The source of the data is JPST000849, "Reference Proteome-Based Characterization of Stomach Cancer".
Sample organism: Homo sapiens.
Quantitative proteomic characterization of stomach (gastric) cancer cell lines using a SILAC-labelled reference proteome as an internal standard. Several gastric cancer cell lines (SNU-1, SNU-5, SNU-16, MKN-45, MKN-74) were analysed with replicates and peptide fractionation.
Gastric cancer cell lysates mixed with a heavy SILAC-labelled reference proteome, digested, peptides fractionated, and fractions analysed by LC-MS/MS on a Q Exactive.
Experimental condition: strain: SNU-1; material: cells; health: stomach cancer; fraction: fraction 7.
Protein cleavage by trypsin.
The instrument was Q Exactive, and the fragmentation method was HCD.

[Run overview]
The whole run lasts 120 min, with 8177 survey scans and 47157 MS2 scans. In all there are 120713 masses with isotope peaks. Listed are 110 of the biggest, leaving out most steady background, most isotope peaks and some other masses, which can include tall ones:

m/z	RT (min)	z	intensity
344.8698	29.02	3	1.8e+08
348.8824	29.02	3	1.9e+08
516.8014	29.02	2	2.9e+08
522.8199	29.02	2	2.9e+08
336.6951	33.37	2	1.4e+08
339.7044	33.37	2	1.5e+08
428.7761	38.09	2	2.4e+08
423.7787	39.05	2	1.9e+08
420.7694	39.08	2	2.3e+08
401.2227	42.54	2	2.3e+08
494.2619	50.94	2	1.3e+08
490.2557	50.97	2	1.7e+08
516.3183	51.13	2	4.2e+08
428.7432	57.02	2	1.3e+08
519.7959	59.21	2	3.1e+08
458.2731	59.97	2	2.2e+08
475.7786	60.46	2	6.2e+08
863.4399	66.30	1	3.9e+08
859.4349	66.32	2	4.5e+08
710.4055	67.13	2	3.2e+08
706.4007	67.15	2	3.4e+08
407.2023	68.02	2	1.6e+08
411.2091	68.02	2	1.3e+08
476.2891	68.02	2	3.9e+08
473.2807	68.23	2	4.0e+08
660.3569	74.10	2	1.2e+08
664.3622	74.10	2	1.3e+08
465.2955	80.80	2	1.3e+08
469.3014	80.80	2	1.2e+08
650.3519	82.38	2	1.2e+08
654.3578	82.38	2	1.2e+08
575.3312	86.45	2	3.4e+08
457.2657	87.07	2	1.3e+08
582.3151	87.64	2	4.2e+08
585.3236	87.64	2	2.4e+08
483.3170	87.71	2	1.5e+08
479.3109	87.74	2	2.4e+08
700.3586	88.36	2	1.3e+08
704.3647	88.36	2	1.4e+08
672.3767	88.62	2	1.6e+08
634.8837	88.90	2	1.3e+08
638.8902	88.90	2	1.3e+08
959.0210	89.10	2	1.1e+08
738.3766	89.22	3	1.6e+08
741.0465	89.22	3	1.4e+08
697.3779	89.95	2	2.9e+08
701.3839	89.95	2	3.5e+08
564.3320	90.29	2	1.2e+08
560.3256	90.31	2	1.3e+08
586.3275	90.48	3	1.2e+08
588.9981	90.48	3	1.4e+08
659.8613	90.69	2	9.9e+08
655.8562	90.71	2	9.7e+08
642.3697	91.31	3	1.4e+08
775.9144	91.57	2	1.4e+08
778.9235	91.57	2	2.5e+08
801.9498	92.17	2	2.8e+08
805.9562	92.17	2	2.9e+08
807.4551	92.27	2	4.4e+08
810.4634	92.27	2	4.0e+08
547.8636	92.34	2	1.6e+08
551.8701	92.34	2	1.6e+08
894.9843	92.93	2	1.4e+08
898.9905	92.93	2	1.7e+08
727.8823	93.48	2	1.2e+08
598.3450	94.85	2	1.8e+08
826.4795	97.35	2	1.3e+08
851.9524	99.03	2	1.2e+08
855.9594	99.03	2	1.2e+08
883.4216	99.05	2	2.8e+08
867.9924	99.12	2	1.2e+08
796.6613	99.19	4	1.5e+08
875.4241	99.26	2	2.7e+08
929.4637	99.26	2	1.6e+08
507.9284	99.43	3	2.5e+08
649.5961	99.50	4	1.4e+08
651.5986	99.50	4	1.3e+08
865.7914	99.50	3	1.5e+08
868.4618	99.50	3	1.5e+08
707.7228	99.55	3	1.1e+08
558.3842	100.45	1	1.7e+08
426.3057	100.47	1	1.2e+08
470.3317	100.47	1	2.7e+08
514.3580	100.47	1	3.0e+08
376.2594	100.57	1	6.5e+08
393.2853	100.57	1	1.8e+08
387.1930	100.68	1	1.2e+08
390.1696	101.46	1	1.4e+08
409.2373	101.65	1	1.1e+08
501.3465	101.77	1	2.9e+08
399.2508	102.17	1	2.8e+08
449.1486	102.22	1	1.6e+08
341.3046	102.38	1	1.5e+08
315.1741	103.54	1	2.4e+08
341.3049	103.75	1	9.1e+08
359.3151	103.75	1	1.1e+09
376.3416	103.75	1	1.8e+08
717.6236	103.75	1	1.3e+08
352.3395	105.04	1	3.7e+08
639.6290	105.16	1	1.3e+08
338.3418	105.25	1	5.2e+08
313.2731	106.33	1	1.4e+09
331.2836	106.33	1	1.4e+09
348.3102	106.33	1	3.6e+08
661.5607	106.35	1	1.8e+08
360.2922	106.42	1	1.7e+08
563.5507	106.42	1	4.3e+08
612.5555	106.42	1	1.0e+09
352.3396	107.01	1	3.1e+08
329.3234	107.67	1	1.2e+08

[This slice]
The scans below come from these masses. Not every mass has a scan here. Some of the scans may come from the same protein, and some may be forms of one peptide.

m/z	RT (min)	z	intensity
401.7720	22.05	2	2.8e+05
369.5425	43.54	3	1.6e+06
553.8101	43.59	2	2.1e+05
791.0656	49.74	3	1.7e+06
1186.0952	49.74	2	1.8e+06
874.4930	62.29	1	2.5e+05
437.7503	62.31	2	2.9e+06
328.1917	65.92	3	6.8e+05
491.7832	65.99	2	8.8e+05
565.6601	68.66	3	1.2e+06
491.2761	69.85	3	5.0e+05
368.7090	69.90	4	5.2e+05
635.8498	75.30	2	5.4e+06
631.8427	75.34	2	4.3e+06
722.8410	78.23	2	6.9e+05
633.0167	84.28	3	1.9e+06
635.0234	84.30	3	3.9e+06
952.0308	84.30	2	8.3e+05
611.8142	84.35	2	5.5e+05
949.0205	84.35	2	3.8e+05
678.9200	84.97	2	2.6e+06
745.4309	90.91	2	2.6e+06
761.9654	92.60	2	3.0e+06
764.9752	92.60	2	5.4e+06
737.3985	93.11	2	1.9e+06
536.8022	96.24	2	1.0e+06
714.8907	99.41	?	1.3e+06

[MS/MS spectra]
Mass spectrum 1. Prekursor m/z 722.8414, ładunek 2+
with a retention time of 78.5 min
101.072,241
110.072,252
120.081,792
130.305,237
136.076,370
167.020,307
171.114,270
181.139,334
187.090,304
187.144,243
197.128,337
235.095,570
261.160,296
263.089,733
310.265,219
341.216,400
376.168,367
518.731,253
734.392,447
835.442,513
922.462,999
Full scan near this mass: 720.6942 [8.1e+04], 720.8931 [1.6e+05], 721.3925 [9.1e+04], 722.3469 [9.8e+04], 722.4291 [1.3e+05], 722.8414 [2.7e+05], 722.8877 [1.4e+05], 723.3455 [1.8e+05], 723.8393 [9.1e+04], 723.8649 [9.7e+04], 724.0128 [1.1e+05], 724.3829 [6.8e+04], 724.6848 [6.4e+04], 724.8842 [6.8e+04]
ID: MMLM(+15.99)STATAFYR(+6.02)
Conf.: 0.99
Protein: Microsomal glutathione S-transferase 1 (MGST1, P10620)
Explained peaks: y1 (181.139), y6 (734.392), y7 (835.442), b2 (263.089), b3 (376.168), a2 (235.095), immonium F (120.081), immonium Y (136.076)

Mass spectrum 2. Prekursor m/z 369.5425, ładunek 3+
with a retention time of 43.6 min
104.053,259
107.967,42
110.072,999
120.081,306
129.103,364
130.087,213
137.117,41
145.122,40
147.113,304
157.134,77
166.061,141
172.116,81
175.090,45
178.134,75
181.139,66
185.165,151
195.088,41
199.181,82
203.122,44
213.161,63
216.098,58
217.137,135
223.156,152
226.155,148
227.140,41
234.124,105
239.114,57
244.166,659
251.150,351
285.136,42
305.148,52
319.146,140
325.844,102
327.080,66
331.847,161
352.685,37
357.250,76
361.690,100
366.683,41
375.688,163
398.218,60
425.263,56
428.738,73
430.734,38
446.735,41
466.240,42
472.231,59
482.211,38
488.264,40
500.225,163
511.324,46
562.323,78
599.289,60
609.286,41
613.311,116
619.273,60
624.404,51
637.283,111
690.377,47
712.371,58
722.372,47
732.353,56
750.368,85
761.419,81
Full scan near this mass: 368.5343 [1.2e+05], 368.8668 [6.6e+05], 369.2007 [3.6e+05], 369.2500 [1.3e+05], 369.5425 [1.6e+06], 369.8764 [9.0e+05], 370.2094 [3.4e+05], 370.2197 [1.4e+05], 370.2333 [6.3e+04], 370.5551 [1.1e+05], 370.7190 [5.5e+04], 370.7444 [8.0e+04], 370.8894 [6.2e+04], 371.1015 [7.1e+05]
ID: LHTNFHIPK
Conf.: 0.99
Protein: Tyrosine-protein kinase BAZ1B (BAZ1B, Q9UIG0)
Explained peaks: y1 (147.113), y2 (244.166), y3 (357.250), y7++ (428.738), y8+++ (331.847), b2 (251.150), b4 (466.240), b5 (613.311), b6 (750.368), b6++ (375.688), y1-H2O (129.103), y1-NH3 (130.087), y2-H2O (226.155), y2-NH3 (227.140), y8-H2O++ (488.264), b6-H2O (732.353), b6-H2O++ (366.683), a2 (223.156), a6 (722.372), internal-TN (216.098), internal-HT (239.114), internal-FH (285.136), internal-FHI (398.218), internal-HTNF (500.225), immonium H (110.072), immonium F (120.081)

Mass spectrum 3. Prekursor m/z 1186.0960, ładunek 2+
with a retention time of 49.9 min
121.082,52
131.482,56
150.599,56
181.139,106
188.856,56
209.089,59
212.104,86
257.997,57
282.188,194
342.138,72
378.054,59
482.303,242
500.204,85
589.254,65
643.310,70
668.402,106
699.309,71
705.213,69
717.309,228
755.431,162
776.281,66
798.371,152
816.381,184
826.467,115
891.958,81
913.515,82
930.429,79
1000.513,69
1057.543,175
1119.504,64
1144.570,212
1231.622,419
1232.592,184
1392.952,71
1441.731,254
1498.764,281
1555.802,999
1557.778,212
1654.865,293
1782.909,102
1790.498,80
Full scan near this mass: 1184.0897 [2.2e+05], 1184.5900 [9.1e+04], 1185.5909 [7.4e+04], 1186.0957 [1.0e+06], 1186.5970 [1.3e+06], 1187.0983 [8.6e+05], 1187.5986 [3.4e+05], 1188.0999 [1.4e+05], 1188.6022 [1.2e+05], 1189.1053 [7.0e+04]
ID: ASASGSGAQVGGPISSGSSASSVTVTR(+6.02)
Conf.: 0.99
Protein: Prelamin-A/C (LMNA, P02545)
Explained peaks: y1 (181.139), y2 (282.188), y4 (482.303), y6 (668.402), y7 (755.431), y8 (826.467), y9 (913.515), y10 (1000.513), y11 (1057.543), y12 (1144.570), y13 (1231.622), y15 (1441.731), y16 (1498.764), y17 (1555.802), y18 (1654.865), y19 (1782.909), y19++ (891.958), b8 (589.254), b9 (717.309), b10 (816.381), b12 (930.429), b3-H2O (212.104), b7-H2O (500.204), b9-H2O (699.309), b10-H2O (798.371)

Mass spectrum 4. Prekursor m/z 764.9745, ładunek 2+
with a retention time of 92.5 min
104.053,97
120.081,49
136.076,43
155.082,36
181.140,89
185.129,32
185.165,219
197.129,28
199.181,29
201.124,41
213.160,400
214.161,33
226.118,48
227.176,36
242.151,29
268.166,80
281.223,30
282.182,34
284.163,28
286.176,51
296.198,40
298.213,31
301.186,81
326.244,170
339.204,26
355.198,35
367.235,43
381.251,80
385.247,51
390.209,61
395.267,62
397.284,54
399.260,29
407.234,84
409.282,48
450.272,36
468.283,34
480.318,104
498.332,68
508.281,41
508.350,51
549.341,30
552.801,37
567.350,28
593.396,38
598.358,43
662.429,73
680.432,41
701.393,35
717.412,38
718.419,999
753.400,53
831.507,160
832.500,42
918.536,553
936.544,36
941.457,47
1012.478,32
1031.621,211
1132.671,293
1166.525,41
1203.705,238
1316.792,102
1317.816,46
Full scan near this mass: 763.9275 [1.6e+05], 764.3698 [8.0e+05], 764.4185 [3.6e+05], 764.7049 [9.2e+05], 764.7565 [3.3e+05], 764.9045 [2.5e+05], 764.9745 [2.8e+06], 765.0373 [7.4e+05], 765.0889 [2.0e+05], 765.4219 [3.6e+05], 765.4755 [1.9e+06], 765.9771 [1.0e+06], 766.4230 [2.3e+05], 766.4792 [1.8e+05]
ID: VLLATLSIPITPER(+6.02)
Conf.: 0.99
Protein: Eukaryotic translation initiation factor 3 subunit A (EIF3A, Q14152)
Explained peaks: y1 (181.140), y3 (407.234), y4 (508.281), y6 (718.419), y7 (831.507), y8 (918.536), y9 (1031.621), y10 (1132.671), y11 (1203.705), y12 (1316.792), b2 (213.160), b3 (326.244), b4 (397.284), b5 (498.332), y3-NH3 (390.209), y6-NH3 (701.393), b5-H2O (480.318), b7-H2O (680.432), a2 (185.165), internal-LA (185.129), internal-LL-CO (199.181), internal-LS (201.124), internal-LL (227.176), internal-LAT-H2O (268.166), internal-LAT (286.176), internal-LLA (298.213), internal-LLAT (399.260), b2 isotope (214.161)

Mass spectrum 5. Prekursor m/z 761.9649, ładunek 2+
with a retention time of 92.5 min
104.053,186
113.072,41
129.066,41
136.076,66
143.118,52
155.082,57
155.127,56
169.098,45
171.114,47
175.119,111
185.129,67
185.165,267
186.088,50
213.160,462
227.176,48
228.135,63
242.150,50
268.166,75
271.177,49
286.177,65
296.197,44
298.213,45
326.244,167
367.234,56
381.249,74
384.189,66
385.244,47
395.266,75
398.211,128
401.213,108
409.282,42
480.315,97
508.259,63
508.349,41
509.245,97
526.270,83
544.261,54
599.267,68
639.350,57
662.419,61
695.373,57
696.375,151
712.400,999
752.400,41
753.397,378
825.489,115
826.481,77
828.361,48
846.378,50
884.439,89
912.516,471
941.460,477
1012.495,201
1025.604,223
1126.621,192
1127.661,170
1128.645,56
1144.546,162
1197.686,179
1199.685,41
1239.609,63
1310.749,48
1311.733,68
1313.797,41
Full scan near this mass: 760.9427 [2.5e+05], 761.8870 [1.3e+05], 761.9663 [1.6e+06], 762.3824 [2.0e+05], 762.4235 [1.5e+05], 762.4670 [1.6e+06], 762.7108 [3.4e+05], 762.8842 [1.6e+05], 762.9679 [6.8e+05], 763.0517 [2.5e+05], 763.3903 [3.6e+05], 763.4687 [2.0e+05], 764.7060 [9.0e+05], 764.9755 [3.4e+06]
Against scan 4, this peptide measures about 6.02 Da lighter. Shared peaks include that scan's b2 and b3. Moved by the same mass: that scan's y1 to 175.119, y3 to 401.213, y6 to 712.400, y7 to 825.489, y8 to 912.516.
ID: VLLATLSIPITPER
Conf.: 0.99
Protein: Eukaryotic translation initiation factor 3 subunit A (EIF3A, Q14152)
Explained peaks: y1 (175.119), y3 (401.213), y6 (712.400), y7 (825.489), y8 (912.516), y9 (1025.604), y11 (1197.686), b2 (213.160), b3 (326.244), y3-NH3 (384.189), y6-NH3 (695.373), b5-H2O (480.315), a2 (185.165), internal-LA (185.129), internal-LL (227.176), internal-LAT-H2O (268.166), internal-LAT (286.177), internal-LLA (298.213)

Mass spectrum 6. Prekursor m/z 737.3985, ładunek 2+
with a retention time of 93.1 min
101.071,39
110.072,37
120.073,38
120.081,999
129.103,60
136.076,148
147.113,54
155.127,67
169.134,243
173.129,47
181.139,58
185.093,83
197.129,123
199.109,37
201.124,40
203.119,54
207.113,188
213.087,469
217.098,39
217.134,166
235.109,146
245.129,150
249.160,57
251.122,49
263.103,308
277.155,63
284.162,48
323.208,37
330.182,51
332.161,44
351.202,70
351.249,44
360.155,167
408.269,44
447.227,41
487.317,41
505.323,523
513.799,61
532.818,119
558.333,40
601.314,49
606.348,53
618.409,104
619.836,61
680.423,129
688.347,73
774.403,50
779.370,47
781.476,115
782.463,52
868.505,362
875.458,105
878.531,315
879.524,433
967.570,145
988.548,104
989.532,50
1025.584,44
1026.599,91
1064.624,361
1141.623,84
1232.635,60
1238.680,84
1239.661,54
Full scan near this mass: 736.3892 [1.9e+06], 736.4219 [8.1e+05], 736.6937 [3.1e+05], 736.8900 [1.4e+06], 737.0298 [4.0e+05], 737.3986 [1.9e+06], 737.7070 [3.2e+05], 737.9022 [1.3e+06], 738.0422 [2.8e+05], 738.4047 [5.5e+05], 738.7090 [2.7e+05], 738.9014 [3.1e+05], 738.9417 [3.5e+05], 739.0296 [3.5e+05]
ID: FDFPVSYLPGPVK(+8.01)
Conf.: 0.99
Protein: Sphingomyelin phosphodiesterase 4 (SMPD4, Q9NXE4)
Explained peaks: y1 (155.127), y3 (351.249), y4 (408.269), y5 (505.323), y6 (618.409), y7 (781.476), y8 (868.505), y9 (967.570), y10 (1064.624), y10++ (532.818), y11++ (606.348), b2 (263.103), a2 (235.109), internal-PV-CO (169.134), internal-PV (197.129), internal-FP-CO (217.134), internal-FP (245.129), internal-YL-CO (249.160), internal-YL (277.155), internal-PVS (284.162), internal-PGPV (351.202), internal-DFP (360.155), internal-PVSY (447.227), immonium F (120.081), immonium Y (136.076)

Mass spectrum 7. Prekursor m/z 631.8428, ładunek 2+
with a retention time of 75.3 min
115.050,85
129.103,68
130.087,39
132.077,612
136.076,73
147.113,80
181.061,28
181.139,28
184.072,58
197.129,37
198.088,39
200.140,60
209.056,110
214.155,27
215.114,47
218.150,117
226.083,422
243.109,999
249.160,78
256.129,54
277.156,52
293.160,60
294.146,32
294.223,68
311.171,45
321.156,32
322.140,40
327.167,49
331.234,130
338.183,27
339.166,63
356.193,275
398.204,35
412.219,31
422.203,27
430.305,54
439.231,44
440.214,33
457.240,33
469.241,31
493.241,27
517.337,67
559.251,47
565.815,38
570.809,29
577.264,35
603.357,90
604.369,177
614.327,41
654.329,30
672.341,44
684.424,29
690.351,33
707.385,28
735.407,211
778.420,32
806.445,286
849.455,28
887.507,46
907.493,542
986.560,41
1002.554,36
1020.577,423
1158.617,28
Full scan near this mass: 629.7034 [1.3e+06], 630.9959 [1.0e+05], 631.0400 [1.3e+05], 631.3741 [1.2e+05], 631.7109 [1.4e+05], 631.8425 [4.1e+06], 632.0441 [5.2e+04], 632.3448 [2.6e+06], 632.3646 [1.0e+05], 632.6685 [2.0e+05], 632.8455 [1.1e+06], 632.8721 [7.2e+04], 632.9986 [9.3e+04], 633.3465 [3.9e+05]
ID: NQLTAMSSVLAK
Conf.: 0.99
Protein: Eukaryotic translation initiation factor 3 subunit A (EIF3A, Q14152)
Explained peaks: y1 (147.113), y2 (218.150), y3 (331.234), y4 (430.305), y5 (517.337), y6 (604.369), y7 (735.407), y8 (806.445), y9 (907.493), y10 (1020.577), b2 (243.109), b3 (356.193), b4 (457.240), y1-H2O (129.103), y1-NH3 (130.087), y2-H2O (200.140), y11-H2O++ (565.815), b2-NH3 (226.083), b3-H2O (338.183), b3-NH3 (339.166), b4-H2O (439.231), b4-NH3 (440.214), a2 (215.114)

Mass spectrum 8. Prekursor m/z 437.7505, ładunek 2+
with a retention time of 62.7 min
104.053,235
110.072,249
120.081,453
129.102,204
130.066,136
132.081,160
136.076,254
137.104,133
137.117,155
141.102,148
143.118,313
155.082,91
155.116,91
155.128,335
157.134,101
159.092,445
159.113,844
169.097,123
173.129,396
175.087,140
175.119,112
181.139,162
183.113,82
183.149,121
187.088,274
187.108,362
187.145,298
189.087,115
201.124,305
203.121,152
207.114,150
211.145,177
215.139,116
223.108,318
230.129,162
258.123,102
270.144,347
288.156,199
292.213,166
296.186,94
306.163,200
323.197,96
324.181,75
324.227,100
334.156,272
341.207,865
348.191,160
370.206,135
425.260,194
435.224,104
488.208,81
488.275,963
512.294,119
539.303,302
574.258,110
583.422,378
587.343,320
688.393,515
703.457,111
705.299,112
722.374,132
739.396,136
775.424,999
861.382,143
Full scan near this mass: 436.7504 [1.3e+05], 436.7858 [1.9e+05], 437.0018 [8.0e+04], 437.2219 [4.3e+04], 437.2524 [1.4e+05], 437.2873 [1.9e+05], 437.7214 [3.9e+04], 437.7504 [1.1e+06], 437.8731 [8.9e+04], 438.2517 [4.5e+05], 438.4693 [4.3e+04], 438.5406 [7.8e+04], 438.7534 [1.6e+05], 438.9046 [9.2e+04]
ID: VSTVFWK(+8.01)
Conf.: 0.99
Protein: Eukaryotic translation initiation factor 3 subunit A (EIF3A, Q14152)
Explained peaks: y1 (155.128), y2 (341.207), y3 (488.275), y4 (587.343), y5 (688.393), y6 (775.424), b2 (187.108), b3 (288.156), y1-H2O (137.117), y2-H2O (323.197), y2-NH3 (324.181), b2-H2O (169.097), b3-H2O (270.144), a2 (159.113), internal-TV-CO (173.129), internal-TV-H2O (183.113), internal-ST (189.087), internal-TV (201.124), internal-FW-CO (306.163), internal-FW (334.156), internal-TVF (348.191), internal-STVF (435.224), immonium F (120.081), immonium W (159.092)

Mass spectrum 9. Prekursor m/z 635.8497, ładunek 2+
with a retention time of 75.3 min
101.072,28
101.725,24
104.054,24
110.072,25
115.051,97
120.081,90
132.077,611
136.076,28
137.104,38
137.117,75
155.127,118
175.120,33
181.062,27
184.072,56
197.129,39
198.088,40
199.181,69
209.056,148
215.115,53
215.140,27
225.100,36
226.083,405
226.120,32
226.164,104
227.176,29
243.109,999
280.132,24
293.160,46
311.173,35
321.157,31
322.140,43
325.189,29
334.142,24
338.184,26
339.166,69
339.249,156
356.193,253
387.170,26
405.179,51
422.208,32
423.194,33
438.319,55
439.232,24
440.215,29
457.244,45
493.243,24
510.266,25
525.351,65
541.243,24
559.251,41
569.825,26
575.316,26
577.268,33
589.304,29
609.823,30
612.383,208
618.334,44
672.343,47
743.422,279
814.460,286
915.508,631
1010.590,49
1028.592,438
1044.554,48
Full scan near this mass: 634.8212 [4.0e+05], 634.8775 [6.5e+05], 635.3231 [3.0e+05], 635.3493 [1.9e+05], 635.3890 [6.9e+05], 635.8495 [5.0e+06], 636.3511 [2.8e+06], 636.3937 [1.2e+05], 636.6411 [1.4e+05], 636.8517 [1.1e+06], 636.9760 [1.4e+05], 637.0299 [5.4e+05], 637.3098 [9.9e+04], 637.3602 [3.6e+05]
Relative to scan 7, the neutral mass is about 8.01 Da heavier. The peaks in common include scan 7's b2, b3 and b4. Shifted by that mass: that scan's y1 to 155.127, y2 to 226.164, y3 to 339.249, y4 to 438.319, y5 to 525.351.
ID: NQLTAMSSVLAK(+8.01)
Conf.: 0.99
Protein: Eukaryotic translation initiation factor 3 subunit A (EIF3A, Q14152)
Explained peaks: y1 (155.127), y2 (226.164), y3 (339.249), y4 (438.319), y5 (525.351), y6 (612.383), y7 (743.422), y8 (814.460), y9 (915.508), y10 (1028.592), b2 (243.109), b3 (356.193), b4 (457.244), y1-H2O (137.117), y10-H2O (1010.590), y11-H2O++ (569.825), b2-H2O (225.100), b2-NH3 (226.083), b3-H2O (338.184), b3-NH3 (339.166), b4-H2O (439.232), b4-NH3 (440.215), b5-H2O (510.266), a2 (215.115), internal-LT-H2O (197.129), internal-LT (215.140), internal-MSSV (405.179), immonium Q (101.072), immonium M (104.054)

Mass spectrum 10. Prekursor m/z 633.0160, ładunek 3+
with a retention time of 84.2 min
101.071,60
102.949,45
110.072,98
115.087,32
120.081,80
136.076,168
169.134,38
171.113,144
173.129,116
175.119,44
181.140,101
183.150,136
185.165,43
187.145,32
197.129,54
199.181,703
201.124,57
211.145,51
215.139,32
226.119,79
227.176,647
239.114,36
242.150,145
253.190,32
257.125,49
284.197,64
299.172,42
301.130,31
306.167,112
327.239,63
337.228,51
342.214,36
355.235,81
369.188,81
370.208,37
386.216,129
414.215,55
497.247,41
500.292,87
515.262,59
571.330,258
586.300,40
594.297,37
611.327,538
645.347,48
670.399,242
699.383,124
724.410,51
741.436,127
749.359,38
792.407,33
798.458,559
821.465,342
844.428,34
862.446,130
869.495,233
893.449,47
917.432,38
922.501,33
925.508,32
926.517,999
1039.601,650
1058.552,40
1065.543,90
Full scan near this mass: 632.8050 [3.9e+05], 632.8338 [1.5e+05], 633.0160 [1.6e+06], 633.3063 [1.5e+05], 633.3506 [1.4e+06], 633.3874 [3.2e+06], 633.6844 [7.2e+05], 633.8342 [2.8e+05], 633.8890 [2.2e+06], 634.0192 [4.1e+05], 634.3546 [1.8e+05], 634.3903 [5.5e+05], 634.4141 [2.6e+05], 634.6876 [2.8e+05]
ID: IYHTIAYLTPLPQPNR
Conf.: 0.99
Protein: Microsomal glutathione S-transferase 1 (MGST1, P10620)
Explained peaks: y1 (175.119), y3 (386.216), y5 (611.327), y5++ (306.167), y6 (724.410), y7 (821.465), b3 (414.215), b4 (515.262), b6 (699.383), b7 (862.446), y3-NH3 (369.188), y5-NH3 (594.297), b4-H2O (497.247), b7-H2O (844.428), immonium Q (101.071), immonium H (110.072), immonium Y (136.076)

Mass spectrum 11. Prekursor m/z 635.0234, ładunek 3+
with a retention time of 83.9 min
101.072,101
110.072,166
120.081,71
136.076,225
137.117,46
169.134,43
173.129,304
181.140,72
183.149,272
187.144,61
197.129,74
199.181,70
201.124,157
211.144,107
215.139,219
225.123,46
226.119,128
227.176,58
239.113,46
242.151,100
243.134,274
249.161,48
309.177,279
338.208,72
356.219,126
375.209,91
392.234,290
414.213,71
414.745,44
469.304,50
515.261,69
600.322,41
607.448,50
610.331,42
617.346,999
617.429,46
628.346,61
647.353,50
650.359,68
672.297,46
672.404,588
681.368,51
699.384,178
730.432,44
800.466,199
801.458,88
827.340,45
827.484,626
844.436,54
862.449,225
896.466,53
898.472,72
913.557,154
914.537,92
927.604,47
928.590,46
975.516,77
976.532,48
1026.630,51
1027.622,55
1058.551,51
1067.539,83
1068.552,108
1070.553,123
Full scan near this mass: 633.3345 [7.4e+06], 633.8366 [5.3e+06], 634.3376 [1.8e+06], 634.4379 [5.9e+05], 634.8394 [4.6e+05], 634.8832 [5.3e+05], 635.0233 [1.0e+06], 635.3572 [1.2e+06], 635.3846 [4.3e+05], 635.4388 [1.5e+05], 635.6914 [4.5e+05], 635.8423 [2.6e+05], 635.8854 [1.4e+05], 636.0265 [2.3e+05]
Relative to scan 10, this peptide measures about 6.02 Da heavier. The peaks in common include that scan's b3, b4, b6 and b7. Moved by the same mass, divided by the ion's charge: scan 10's y1 to 181.140, y3 to 392.234, y5 to 617.346, y5++ to 309.177, y6 to 730.432.
ID: IYHTIAYLTPLPQPNR(+6.02)
Conf.: 0.99
Protein: Microsomal glutathione S-transferase 1 (MGST1, P10620)
Explained peaks: y1 (181.140), y3 (392.234), y5 (617.346), y5++ (309.177), y6 (730.432), y7 (827.484), b3 (414.213), b4 (515.261), b5 (628.346), b6 (699.384), b7 (862.449), y3-NH3 (375.209), y5-NH3 (600.322), b5-H2O (610.331), b6-H2O (681.368), b7-H2O (844.436), a2 (249.161), internal-PL-CO (183.149), internal-TI-CO (187.144), internal-TI-H2O (197.129), internal-PL (211.144), internal-TI (215.139), internal-PQ (226.119), internal-HT (239.113), internal-PLPQPN (647.353), immonium Q (101.072), immonium H (110.072), immonium Y (136.076)

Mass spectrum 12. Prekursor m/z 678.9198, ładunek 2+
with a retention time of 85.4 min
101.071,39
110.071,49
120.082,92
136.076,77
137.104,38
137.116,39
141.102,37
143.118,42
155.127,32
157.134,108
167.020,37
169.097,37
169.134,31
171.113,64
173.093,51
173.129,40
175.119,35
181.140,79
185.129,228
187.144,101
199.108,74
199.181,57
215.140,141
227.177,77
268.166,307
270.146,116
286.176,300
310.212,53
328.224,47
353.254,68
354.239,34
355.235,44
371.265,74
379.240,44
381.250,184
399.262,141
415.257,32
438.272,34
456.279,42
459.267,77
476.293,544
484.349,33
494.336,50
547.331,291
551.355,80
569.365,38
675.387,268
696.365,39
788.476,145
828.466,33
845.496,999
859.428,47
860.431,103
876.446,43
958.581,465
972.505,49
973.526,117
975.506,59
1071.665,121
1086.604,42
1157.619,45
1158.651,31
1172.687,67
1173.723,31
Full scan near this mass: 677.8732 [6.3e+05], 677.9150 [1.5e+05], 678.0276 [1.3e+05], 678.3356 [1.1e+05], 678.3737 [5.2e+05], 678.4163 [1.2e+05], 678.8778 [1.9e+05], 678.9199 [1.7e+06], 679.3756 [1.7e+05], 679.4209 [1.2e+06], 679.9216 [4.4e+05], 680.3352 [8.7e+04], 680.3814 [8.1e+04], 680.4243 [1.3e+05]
ID: LATLLGLQAPPTR(+6.02)
Conf.: 0.99
Protein: Eukaryotic translation initiation factor 3 subunit A (EIF3A, Q14152)
Explained peaks: y1 (181.140), y3 (379.240), y4 (476.293), y5 (547.331), y6 (675.387), y7 (788.476), y8 (845.496), y9 (958.581), y10 (1071.665), b2 (185.129), b3 (286.176), b4 (399.262), b6 (569.365), y4-NH3 (459.267), y8-NH3 (828.466), b3-H2O (268.166), b4-H2O (381.250), b5-H2O (494.336), b6-H2O (551.355), a2 (157.134), a4 (371.265), internal-AP-CO (141.102), internal-LG-CO (143.118), internal-AP (169.097), internal-LG (171.113), internal-AT (173.093), internal-TL-CO (187.144), internal-PT (199.108), internal-LL-CO (199.181), internal-TL (215.140), internal-LL (227.177), internal-TLL-H2O (310.212), internal-TLL (328.224), immonium Q (101.071)

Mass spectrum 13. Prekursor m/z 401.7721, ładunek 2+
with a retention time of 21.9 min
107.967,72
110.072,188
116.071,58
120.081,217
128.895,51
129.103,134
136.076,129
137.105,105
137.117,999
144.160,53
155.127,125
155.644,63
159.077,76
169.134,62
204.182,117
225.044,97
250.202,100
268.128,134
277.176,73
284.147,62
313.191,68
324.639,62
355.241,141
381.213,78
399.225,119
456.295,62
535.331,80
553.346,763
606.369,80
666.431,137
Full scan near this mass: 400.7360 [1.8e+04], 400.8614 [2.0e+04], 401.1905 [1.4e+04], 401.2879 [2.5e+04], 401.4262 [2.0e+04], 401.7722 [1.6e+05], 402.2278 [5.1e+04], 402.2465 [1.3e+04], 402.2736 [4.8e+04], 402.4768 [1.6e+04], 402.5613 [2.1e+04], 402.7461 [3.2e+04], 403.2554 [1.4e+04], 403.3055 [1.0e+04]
ID: K(+8.01)LPTSLK(+8.01)
Conf.: 0.95
Protein: Tyrosine-protein kinase BAZ1B (BAZ1B, Q9UIG0) (or a close relative)
Explained peaks: y1 (155.127), y3 (355.241), y4 (456.295), y5 (553.346), y5++ (277.176), y6 (666.431), b2 (250.202), b5 (535.331), y1-H2O (137.117), internal-LPTS (399.225)

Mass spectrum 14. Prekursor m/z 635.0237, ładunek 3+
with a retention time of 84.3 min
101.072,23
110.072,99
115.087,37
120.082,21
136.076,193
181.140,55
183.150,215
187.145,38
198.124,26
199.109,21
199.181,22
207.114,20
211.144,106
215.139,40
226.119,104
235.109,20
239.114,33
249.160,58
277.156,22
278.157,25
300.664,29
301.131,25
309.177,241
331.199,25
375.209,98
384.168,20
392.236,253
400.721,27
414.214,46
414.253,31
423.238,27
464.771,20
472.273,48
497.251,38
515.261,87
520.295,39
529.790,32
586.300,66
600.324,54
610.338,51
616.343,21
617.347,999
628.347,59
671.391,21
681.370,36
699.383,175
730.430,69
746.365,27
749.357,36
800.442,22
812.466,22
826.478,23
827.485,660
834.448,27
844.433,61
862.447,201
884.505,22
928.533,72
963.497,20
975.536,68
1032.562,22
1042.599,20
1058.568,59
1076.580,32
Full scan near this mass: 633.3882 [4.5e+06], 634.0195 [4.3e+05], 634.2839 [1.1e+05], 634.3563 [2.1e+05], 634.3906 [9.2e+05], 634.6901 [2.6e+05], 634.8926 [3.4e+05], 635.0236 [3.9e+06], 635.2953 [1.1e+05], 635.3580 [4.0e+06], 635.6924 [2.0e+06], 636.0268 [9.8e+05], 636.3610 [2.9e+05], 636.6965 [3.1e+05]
The same precursor as scan 11 and at about the same time. Recurring here: that scan's b6, b7, y1, y3, y5, y5++, y6 and y7.
ID: IYHTIAYLTPLPQPNR(+6.02)
Conf.: 0.99
Protein: Microsomal glutathione S-transferase 1 (MGST1, P10620)
Explained peaks: y1 (181.140), y3 (392.236), y4 (520.295), y5 (617.347), y5++ (309.177), y6 (730.430), y7 (827.485), y8 (928.533), y8++ (464.771), b2 (277.156), b3 (414.214), b4 (515.261), b5 (628.347), b6 (699.383), b7 (862.447), b8 (975.536), b9 (1076.580), y2-NH3 (278.157), y3-NH3 (375.209), y5-NH3 (600.324), y5-NH3++ (300.664), b4-H2O (497.251), b5-H2O (610.338), b6-H2O (681.370), b7-H2O (844.433), b9-H2O (1058.568), b9-H2O++ (529.790), a2 (249.160), a6 (671.391), a7 (834.448), internal-PL-CO (183.150), internal-TI-CO (187.145), internal-PQ-CO (198.124), internal-TP (199.109), internal-AY-CO (207.114), internal-PL (211.144), internal-TI (215.139), internal-PQ (226.119), internal-AY (235.109), internal-HT (239.114), internal-YH (301.131), internal-HTIA (423.238), immonium Q (101.072), immonium H (110.072), immonium Y (136.076)

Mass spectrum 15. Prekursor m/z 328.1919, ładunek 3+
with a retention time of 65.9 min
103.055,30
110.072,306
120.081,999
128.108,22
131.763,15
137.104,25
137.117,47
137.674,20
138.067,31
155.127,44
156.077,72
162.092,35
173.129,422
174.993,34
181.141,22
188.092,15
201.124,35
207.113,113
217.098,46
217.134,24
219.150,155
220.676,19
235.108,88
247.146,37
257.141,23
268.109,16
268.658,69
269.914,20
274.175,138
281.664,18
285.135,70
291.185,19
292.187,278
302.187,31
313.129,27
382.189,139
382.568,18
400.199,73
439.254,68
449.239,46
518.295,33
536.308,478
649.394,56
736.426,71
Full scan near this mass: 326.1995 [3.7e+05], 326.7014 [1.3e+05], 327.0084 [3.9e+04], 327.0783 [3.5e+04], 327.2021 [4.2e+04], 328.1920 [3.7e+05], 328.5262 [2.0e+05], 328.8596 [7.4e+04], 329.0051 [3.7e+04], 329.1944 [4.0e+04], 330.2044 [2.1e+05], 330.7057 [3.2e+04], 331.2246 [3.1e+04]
ID: VFSIPFHK(+8.01)
Conf.: 0.99
Protein: Integrin alpha-2 (ITGA2, P17301)
Explained peaks: y1 (155.127), y2 (292.187), y3 (439.254), y4 (536.308), y4++ (268.658), y5 (649.394), y5+++ (217.134), y6 (736.426), b2 (247.146), y1-H2O (137.117), y2-H2O (274.175), y4-H2O (518.295), a2 (219.150), internal-SI-CO (173.129), internal-SI (201.124), internal-FS-CO (207.113), internal-FS-H2O (217.098), internal-FS (235.108), internal-FH-CO (257.141), internal-FH (285.135), internal-PFH (382.189), immonium H (110.072), immonium F (120.081)

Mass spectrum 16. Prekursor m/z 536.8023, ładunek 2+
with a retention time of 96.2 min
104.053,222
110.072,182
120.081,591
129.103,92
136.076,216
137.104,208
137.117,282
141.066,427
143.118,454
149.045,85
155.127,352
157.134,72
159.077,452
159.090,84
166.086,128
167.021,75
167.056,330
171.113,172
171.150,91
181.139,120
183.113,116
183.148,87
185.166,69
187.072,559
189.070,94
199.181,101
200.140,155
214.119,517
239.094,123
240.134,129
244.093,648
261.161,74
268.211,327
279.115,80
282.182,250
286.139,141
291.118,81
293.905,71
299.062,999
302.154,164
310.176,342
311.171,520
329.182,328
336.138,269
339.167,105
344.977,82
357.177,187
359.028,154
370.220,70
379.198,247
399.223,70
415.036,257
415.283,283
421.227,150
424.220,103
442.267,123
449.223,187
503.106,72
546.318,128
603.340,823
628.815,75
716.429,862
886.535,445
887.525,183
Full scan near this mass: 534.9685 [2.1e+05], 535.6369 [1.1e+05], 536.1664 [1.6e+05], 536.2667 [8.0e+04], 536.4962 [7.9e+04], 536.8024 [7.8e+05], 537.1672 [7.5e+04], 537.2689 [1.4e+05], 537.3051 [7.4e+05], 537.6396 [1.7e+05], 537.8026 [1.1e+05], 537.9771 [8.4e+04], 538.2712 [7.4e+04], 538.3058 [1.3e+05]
ID: ADGLLGMFLK(+8.01)
Conf.: 0.99
Protein: ER membrane protein complex subunit 1 (EMC1, Q8N766)
Explained peaks: y1 (155.127), y2 (268.211), y3 (415.283), y4 (546.318), y5 (603.340), y6 (716.429), y8 (886.535), b2 (187.072), b3 (244.093), b4 (357.177), y1-H2O (137.117), b4-H2O (339.167), a2 (159.077), a4 (329.182), internal-DGL (286.139), internal-LGM (302.154), internal-GMF (336.138), internal-DGLL (399.223), internal-LGMF (449.223), immonium M (104.053), immonium F (120.081)

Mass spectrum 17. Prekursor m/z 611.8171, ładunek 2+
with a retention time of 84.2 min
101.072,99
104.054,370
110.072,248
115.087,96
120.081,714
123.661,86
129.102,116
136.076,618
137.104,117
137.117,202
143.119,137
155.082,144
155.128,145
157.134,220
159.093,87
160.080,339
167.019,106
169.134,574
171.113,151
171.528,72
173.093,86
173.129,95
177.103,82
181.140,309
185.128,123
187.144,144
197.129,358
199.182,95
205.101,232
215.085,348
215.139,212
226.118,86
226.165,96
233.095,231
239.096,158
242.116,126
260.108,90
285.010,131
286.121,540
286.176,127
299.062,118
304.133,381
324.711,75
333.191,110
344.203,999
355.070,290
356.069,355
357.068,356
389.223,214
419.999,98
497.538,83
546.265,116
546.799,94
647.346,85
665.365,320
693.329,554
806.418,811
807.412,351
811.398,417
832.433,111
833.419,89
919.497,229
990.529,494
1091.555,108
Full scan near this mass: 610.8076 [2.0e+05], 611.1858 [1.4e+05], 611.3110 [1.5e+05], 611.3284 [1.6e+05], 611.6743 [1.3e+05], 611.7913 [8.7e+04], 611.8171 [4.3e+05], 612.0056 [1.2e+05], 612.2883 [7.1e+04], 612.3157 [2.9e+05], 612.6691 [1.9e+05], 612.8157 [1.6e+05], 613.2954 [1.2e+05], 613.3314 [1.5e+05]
ID: MTAIIFSDYR(+6.02)
Conf.: 0.99
Protein: Golgi apparatus protein 1 (GLG1, Q92896)
Explained peaks: y1 (181.140), y2 (344.203), y4 (546.265), y5 (693.329), y6 (806.418), y7 (919.497), y8 (990.529), b2 (233.095), b3 (304.133), b2-H2O (215.085), b3-H2O (286.121), a2 (205.101), internal-TA-H2O (155.082), internal-AI-CO (157.134), internal-TA (173.093), internal-AI (185.128), internal-TAI (286.176), immonium M (104.054), immonium F (120.081), immonium Y (136.076)

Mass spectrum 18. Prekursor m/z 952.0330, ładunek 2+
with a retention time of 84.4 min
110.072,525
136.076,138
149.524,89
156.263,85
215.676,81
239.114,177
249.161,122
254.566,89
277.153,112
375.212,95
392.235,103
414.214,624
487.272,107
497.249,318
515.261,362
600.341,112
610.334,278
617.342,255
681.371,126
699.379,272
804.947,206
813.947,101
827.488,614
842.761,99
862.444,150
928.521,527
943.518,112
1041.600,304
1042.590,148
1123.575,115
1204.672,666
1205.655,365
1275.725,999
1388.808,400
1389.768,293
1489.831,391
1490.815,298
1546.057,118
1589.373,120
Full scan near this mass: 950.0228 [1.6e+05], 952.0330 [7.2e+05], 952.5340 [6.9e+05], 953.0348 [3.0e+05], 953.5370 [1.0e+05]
The same neutral mass as scan 14, at another charge and at about the same time. Recurring here: scan 14's b3, b4, b6, b7, y3, y5, y7 and y8.
ID: IYHTIAYLTPLPQPNR(+6.02)
Conf.: 0.99
Protein: Microsomal glutathione S-transferase 1 (MGST1, P10620)
Explained peaks: y3 (392.235), y5 (617.342), y7 (827.488), y8 (928.521), y9 (1041.600), y10 (1204.672), y11 (1275.725), y12 (1388.808), y13 (1489.831), y14++ (813.947), b2 (277.153), b3 (414.214), b4 (515.261), b6 (699.379), b7 (862.444), b14++ (804.947), y3-NH3 (375.212), b4-H2O (497.249), b5-H2O (610.334), b6-H2O (681.371), a2 (249.161), precursor-NH3++ (943.518), internal-HT (239.114), immonium H (110.072), immonium Y (136.076)

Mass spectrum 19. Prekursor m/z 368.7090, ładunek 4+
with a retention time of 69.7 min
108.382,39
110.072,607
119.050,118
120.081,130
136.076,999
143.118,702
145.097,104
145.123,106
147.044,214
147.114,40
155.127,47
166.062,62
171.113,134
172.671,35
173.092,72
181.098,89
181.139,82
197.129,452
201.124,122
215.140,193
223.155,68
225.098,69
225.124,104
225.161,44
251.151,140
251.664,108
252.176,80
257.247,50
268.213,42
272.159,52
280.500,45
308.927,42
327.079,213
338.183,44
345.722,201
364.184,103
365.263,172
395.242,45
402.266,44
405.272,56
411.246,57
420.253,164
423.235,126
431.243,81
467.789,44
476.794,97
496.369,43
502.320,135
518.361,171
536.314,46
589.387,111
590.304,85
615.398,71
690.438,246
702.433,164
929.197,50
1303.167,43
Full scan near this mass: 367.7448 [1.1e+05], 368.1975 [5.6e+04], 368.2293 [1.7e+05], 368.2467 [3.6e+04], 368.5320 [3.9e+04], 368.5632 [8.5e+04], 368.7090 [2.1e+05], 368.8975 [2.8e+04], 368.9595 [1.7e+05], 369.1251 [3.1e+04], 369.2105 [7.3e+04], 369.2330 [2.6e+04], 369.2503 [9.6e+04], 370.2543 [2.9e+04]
ID: YQDIIHSIHLAR(+6.02)
Conf.: 0.99
Protein: Tyrosine-protein kinase BAZ1B (BAZ1B, Q9UIG0)
Explained peaks: y1 (181.139), y2 (252.176), y3 (365.263), y4 (502.320), y4++ (251.664), y5 (615.398), y6 (702.433), y7++ (420.253), y7+++ (280.500), y8++ (476.794), y7-H2O++ (411.246), y8-H2O++ (467.789), internal-IHS (338.183), immonium H (110.072), immonium Y (136.076)

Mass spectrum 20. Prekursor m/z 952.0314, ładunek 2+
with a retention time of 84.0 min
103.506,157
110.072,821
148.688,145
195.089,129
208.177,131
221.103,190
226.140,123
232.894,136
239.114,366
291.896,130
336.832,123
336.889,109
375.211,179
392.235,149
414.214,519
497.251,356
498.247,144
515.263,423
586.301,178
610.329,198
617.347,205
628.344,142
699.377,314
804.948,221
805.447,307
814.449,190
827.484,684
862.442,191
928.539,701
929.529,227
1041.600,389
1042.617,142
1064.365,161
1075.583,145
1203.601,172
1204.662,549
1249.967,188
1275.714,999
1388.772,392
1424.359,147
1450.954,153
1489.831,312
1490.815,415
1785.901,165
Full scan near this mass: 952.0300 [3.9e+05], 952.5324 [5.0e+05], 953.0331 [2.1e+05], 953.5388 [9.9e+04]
Same neutral mass as scan 11, in a different charge state and at about the same time. Shared peaks include that scan's b3, b4, b5, b6, b7, y3, y5 and y7.
ID: IYHTIAYLTPLPQPNR(+6.02)
Conf.: 0.99
Protein: Microsomal glutathione S-transferase 1 (MGST1, P10620)
Explained peaks: y3 (392.235), y5 (617.347), y7 (827.484), y8 (928.539), y9 (1041.600), y10 (1204.662), y11 (1275.714), y12 (1388.772), y13 (1489.831), b3 (414.214), b4 (515.263), b5 (628.344), b6 (699.377), b7 (862.442), b14++ (804.948), y3-NH3 (375.211), y14-NH3++ (805.447), b4-H2O (497.251), b5-H2O (610.329), internal-HT-H2O (221.103), internal-HT (239.114), immonium H (110.072)

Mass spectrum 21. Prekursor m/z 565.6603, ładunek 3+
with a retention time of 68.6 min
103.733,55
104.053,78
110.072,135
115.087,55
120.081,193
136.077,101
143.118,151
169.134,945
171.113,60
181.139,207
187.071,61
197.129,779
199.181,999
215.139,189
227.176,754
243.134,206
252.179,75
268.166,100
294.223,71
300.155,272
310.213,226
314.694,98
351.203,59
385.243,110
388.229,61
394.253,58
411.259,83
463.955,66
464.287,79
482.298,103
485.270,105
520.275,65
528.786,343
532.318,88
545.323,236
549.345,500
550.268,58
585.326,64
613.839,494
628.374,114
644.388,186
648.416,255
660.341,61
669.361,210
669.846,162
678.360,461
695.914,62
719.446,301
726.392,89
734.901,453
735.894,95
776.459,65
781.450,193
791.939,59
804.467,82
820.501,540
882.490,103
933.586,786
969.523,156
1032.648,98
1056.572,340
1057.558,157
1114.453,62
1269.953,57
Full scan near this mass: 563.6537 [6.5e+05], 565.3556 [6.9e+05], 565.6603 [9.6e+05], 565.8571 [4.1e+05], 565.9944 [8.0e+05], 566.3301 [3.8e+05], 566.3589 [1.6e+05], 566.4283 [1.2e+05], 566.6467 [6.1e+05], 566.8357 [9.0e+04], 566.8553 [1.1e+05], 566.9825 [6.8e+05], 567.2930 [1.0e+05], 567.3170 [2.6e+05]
ID: LLLEGISSTHVNHLR(+6.02)
Conf.: 0.99
Protein: Endophilin-B2 (SH3GLB2, Q9NR46)
Explained peaks: y1 (181.139), y2 (294.223), y4 (545.323), y5 (644.388), y6 (781.450), y7 (882.490), y8 (969.523), y8++ (485.270), y9 (1056.572), y9++ (528.786), y10++ (585.326), y11++ (613.839), y12++ (678.360), y13++ (734.901), b2 (227.176), y9-NH3++ (520.275), y12-H2O++ (669.361), y12-NH3++ (669.846), y13-NH3++ (726.392), a2 (199.181), internal-GI-CO (143.118), internal-GI (171.113), internal-EG (187.071), internal-LE-CO (215.139), internal-LE (243.134), internal-LEG (300.155), immonium H (110.072)

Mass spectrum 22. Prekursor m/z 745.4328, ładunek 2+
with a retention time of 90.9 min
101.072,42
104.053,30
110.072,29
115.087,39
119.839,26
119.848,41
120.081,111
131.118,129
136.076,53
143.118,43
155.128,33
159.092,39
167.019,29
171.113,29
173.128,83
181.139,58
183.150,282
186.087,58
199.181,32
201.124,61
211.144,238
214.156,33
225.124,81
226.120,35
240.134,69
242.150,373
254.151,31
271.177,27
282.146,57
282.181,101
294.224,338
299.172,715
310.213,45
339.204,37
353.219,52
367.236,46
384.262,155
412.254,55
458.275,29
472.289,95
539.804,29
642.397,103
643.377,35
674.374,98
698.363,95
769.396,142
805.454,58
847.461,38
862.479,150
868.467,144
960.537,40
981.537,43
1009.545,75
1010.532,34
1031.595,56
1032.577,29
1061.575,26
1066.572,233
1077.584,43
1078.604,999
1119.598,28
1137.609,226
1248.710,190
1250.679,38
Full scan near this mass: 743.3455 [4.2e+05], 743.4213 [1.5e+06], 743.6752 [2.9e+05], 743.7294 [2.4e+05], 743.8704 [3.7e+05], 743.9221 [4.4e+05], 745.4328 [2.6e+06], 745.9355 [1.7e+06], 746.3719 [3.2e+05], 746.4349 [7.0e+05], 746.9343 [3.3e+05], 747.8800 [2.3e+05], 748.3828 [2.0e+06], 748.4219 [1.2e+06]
ID: LQGLPIVAGTMDIR(+6.02)
Conf.: 0.99
Protein: RNA-binding protein 12 (RBM12, Q9NTZ6)
Explained peaks: y1 (181.139), y2 (294.224), y6 (698.363), y7 (769.396), y8 (868.467), y10 (1078.604), y10++ (539.804), y12 (1248.710), b2 (242.150), b3 (299.172), b4 (412.254), y10-NH3 (1061.575), b2-NH3 (225.124), b3-NH3 (282.146), a2 (214.156), a3 (271.177), a4 (384.262), internal-GL-CO (143.118), internal-GL (171.113), internal-LP-CO (183.150), internal-QG (186.087), internal-LP (211.144), internal-PIV (310.213), immonium Q (101.072), immonium M (104.053)

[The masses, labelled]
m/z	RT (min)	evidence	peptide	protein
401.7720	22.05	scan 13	K(+8.01)LPTSLK(+8.01)	BAZ1B (or a close relative)
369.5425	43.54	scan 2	LHTNFHIPK	BAZ1B
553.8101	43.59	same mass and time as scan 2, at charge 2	LHTNFHIPK	BAZ1B
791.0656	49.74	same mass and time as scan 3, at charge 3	ASASGSGAQVGGPISSGSSASSVTVTR(+6.02)	LMNA
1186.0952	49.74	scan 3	ASASGSGAQVGGPISSGSSASSVTVTR(+6.02)	LMNA
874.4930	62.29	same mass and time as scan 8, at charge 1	VSTVFWK(+8.01)	EIF3A
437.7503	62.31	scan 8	VSTVFWK(+8.01)	EIF3A
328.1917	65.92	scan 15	VFSIPFHK(+8.01)	ITGA2
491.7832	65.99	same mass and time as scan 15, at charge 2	VFSIPFHK(+8.01)	ITGA2
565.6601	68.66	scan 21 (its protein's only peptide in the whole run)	LLLEGISSTHVNHLR(+6.02)	SH3GLB2 (rests on one peptide)
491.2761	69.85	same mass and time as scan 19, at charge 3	YQDIIHSIHLAR(+6.02)	BAZ1B
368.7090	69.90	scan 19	YQDIIHSIHLAR(+6.02)	BAZ1B
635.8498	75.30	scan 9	NQLTAMSSVLAK(+8.01)	EIF3A
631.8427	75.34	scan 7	NQLTAMSSVLAK	EIF3A
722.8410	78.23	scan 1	MMLM(+15.99)STATAFYR(+6.02)	MGST1
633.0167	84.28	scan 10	IYHTIAYLTPLPQPNR	MGST1
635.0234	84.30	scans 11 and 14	IYHTIAYLTPLPQPNR(+6.02)	MGST1
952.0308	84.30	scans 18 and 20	IYHTIAYLTPLPQPNR(+6.02)	MGST1
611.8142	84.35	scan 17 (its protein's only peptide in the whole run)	MTAIIFSDYR(+6.02)	GLG1 (rests on one peptide)
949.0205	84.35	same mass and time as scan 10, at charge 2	IYHTIAYLTPLPQPNR	MGST1
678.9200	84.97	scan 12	LATLLGLQAPPTR(+6.02)	EIF3A
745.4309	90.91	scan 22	LQGLPIVAGTMDIR(+6.02)	RBM12
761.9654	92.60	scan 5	VLLATLSIPITPER	EIF3A
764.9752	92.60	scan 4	VLLATLSIPITPER(+6.02)	EIF3A
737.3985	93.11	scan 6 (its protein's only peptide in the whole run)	FDFPVSYLPGPVK(+8.01)	SMPD4 (rests on one peptide)
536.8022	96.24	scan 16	ADGLLGMFLK(+8.01)	EMC1
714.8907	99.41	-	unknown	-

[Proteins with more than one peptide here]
- Scans 1, 10, 11, 14, 18 and 20: 2 peptides of Microsomal glutathione S-transferase 1 (MGST1, P10620). These scans cover residues 27-38 and 115-130 of its 155 residues.
- Scans 2, 13 and 19: 3 peptides of Tyrosine-protein kinase BAZ1B (BAZ1B, Q9UIG0). These scans cover residues 200-206, 378-386 and 1025-1036 of its 1483 residues. 1 of the peptides could also come from a close relative.
- Scans 4, 5, 7, 8, 9 and 12: 4 peptides of Eukaryotic translation initiation factor 3 subunit A (EIF3A, Q14152). These scans cover residues 279-285, 322-335, 355-367 and 521-532 of its 1382 residues.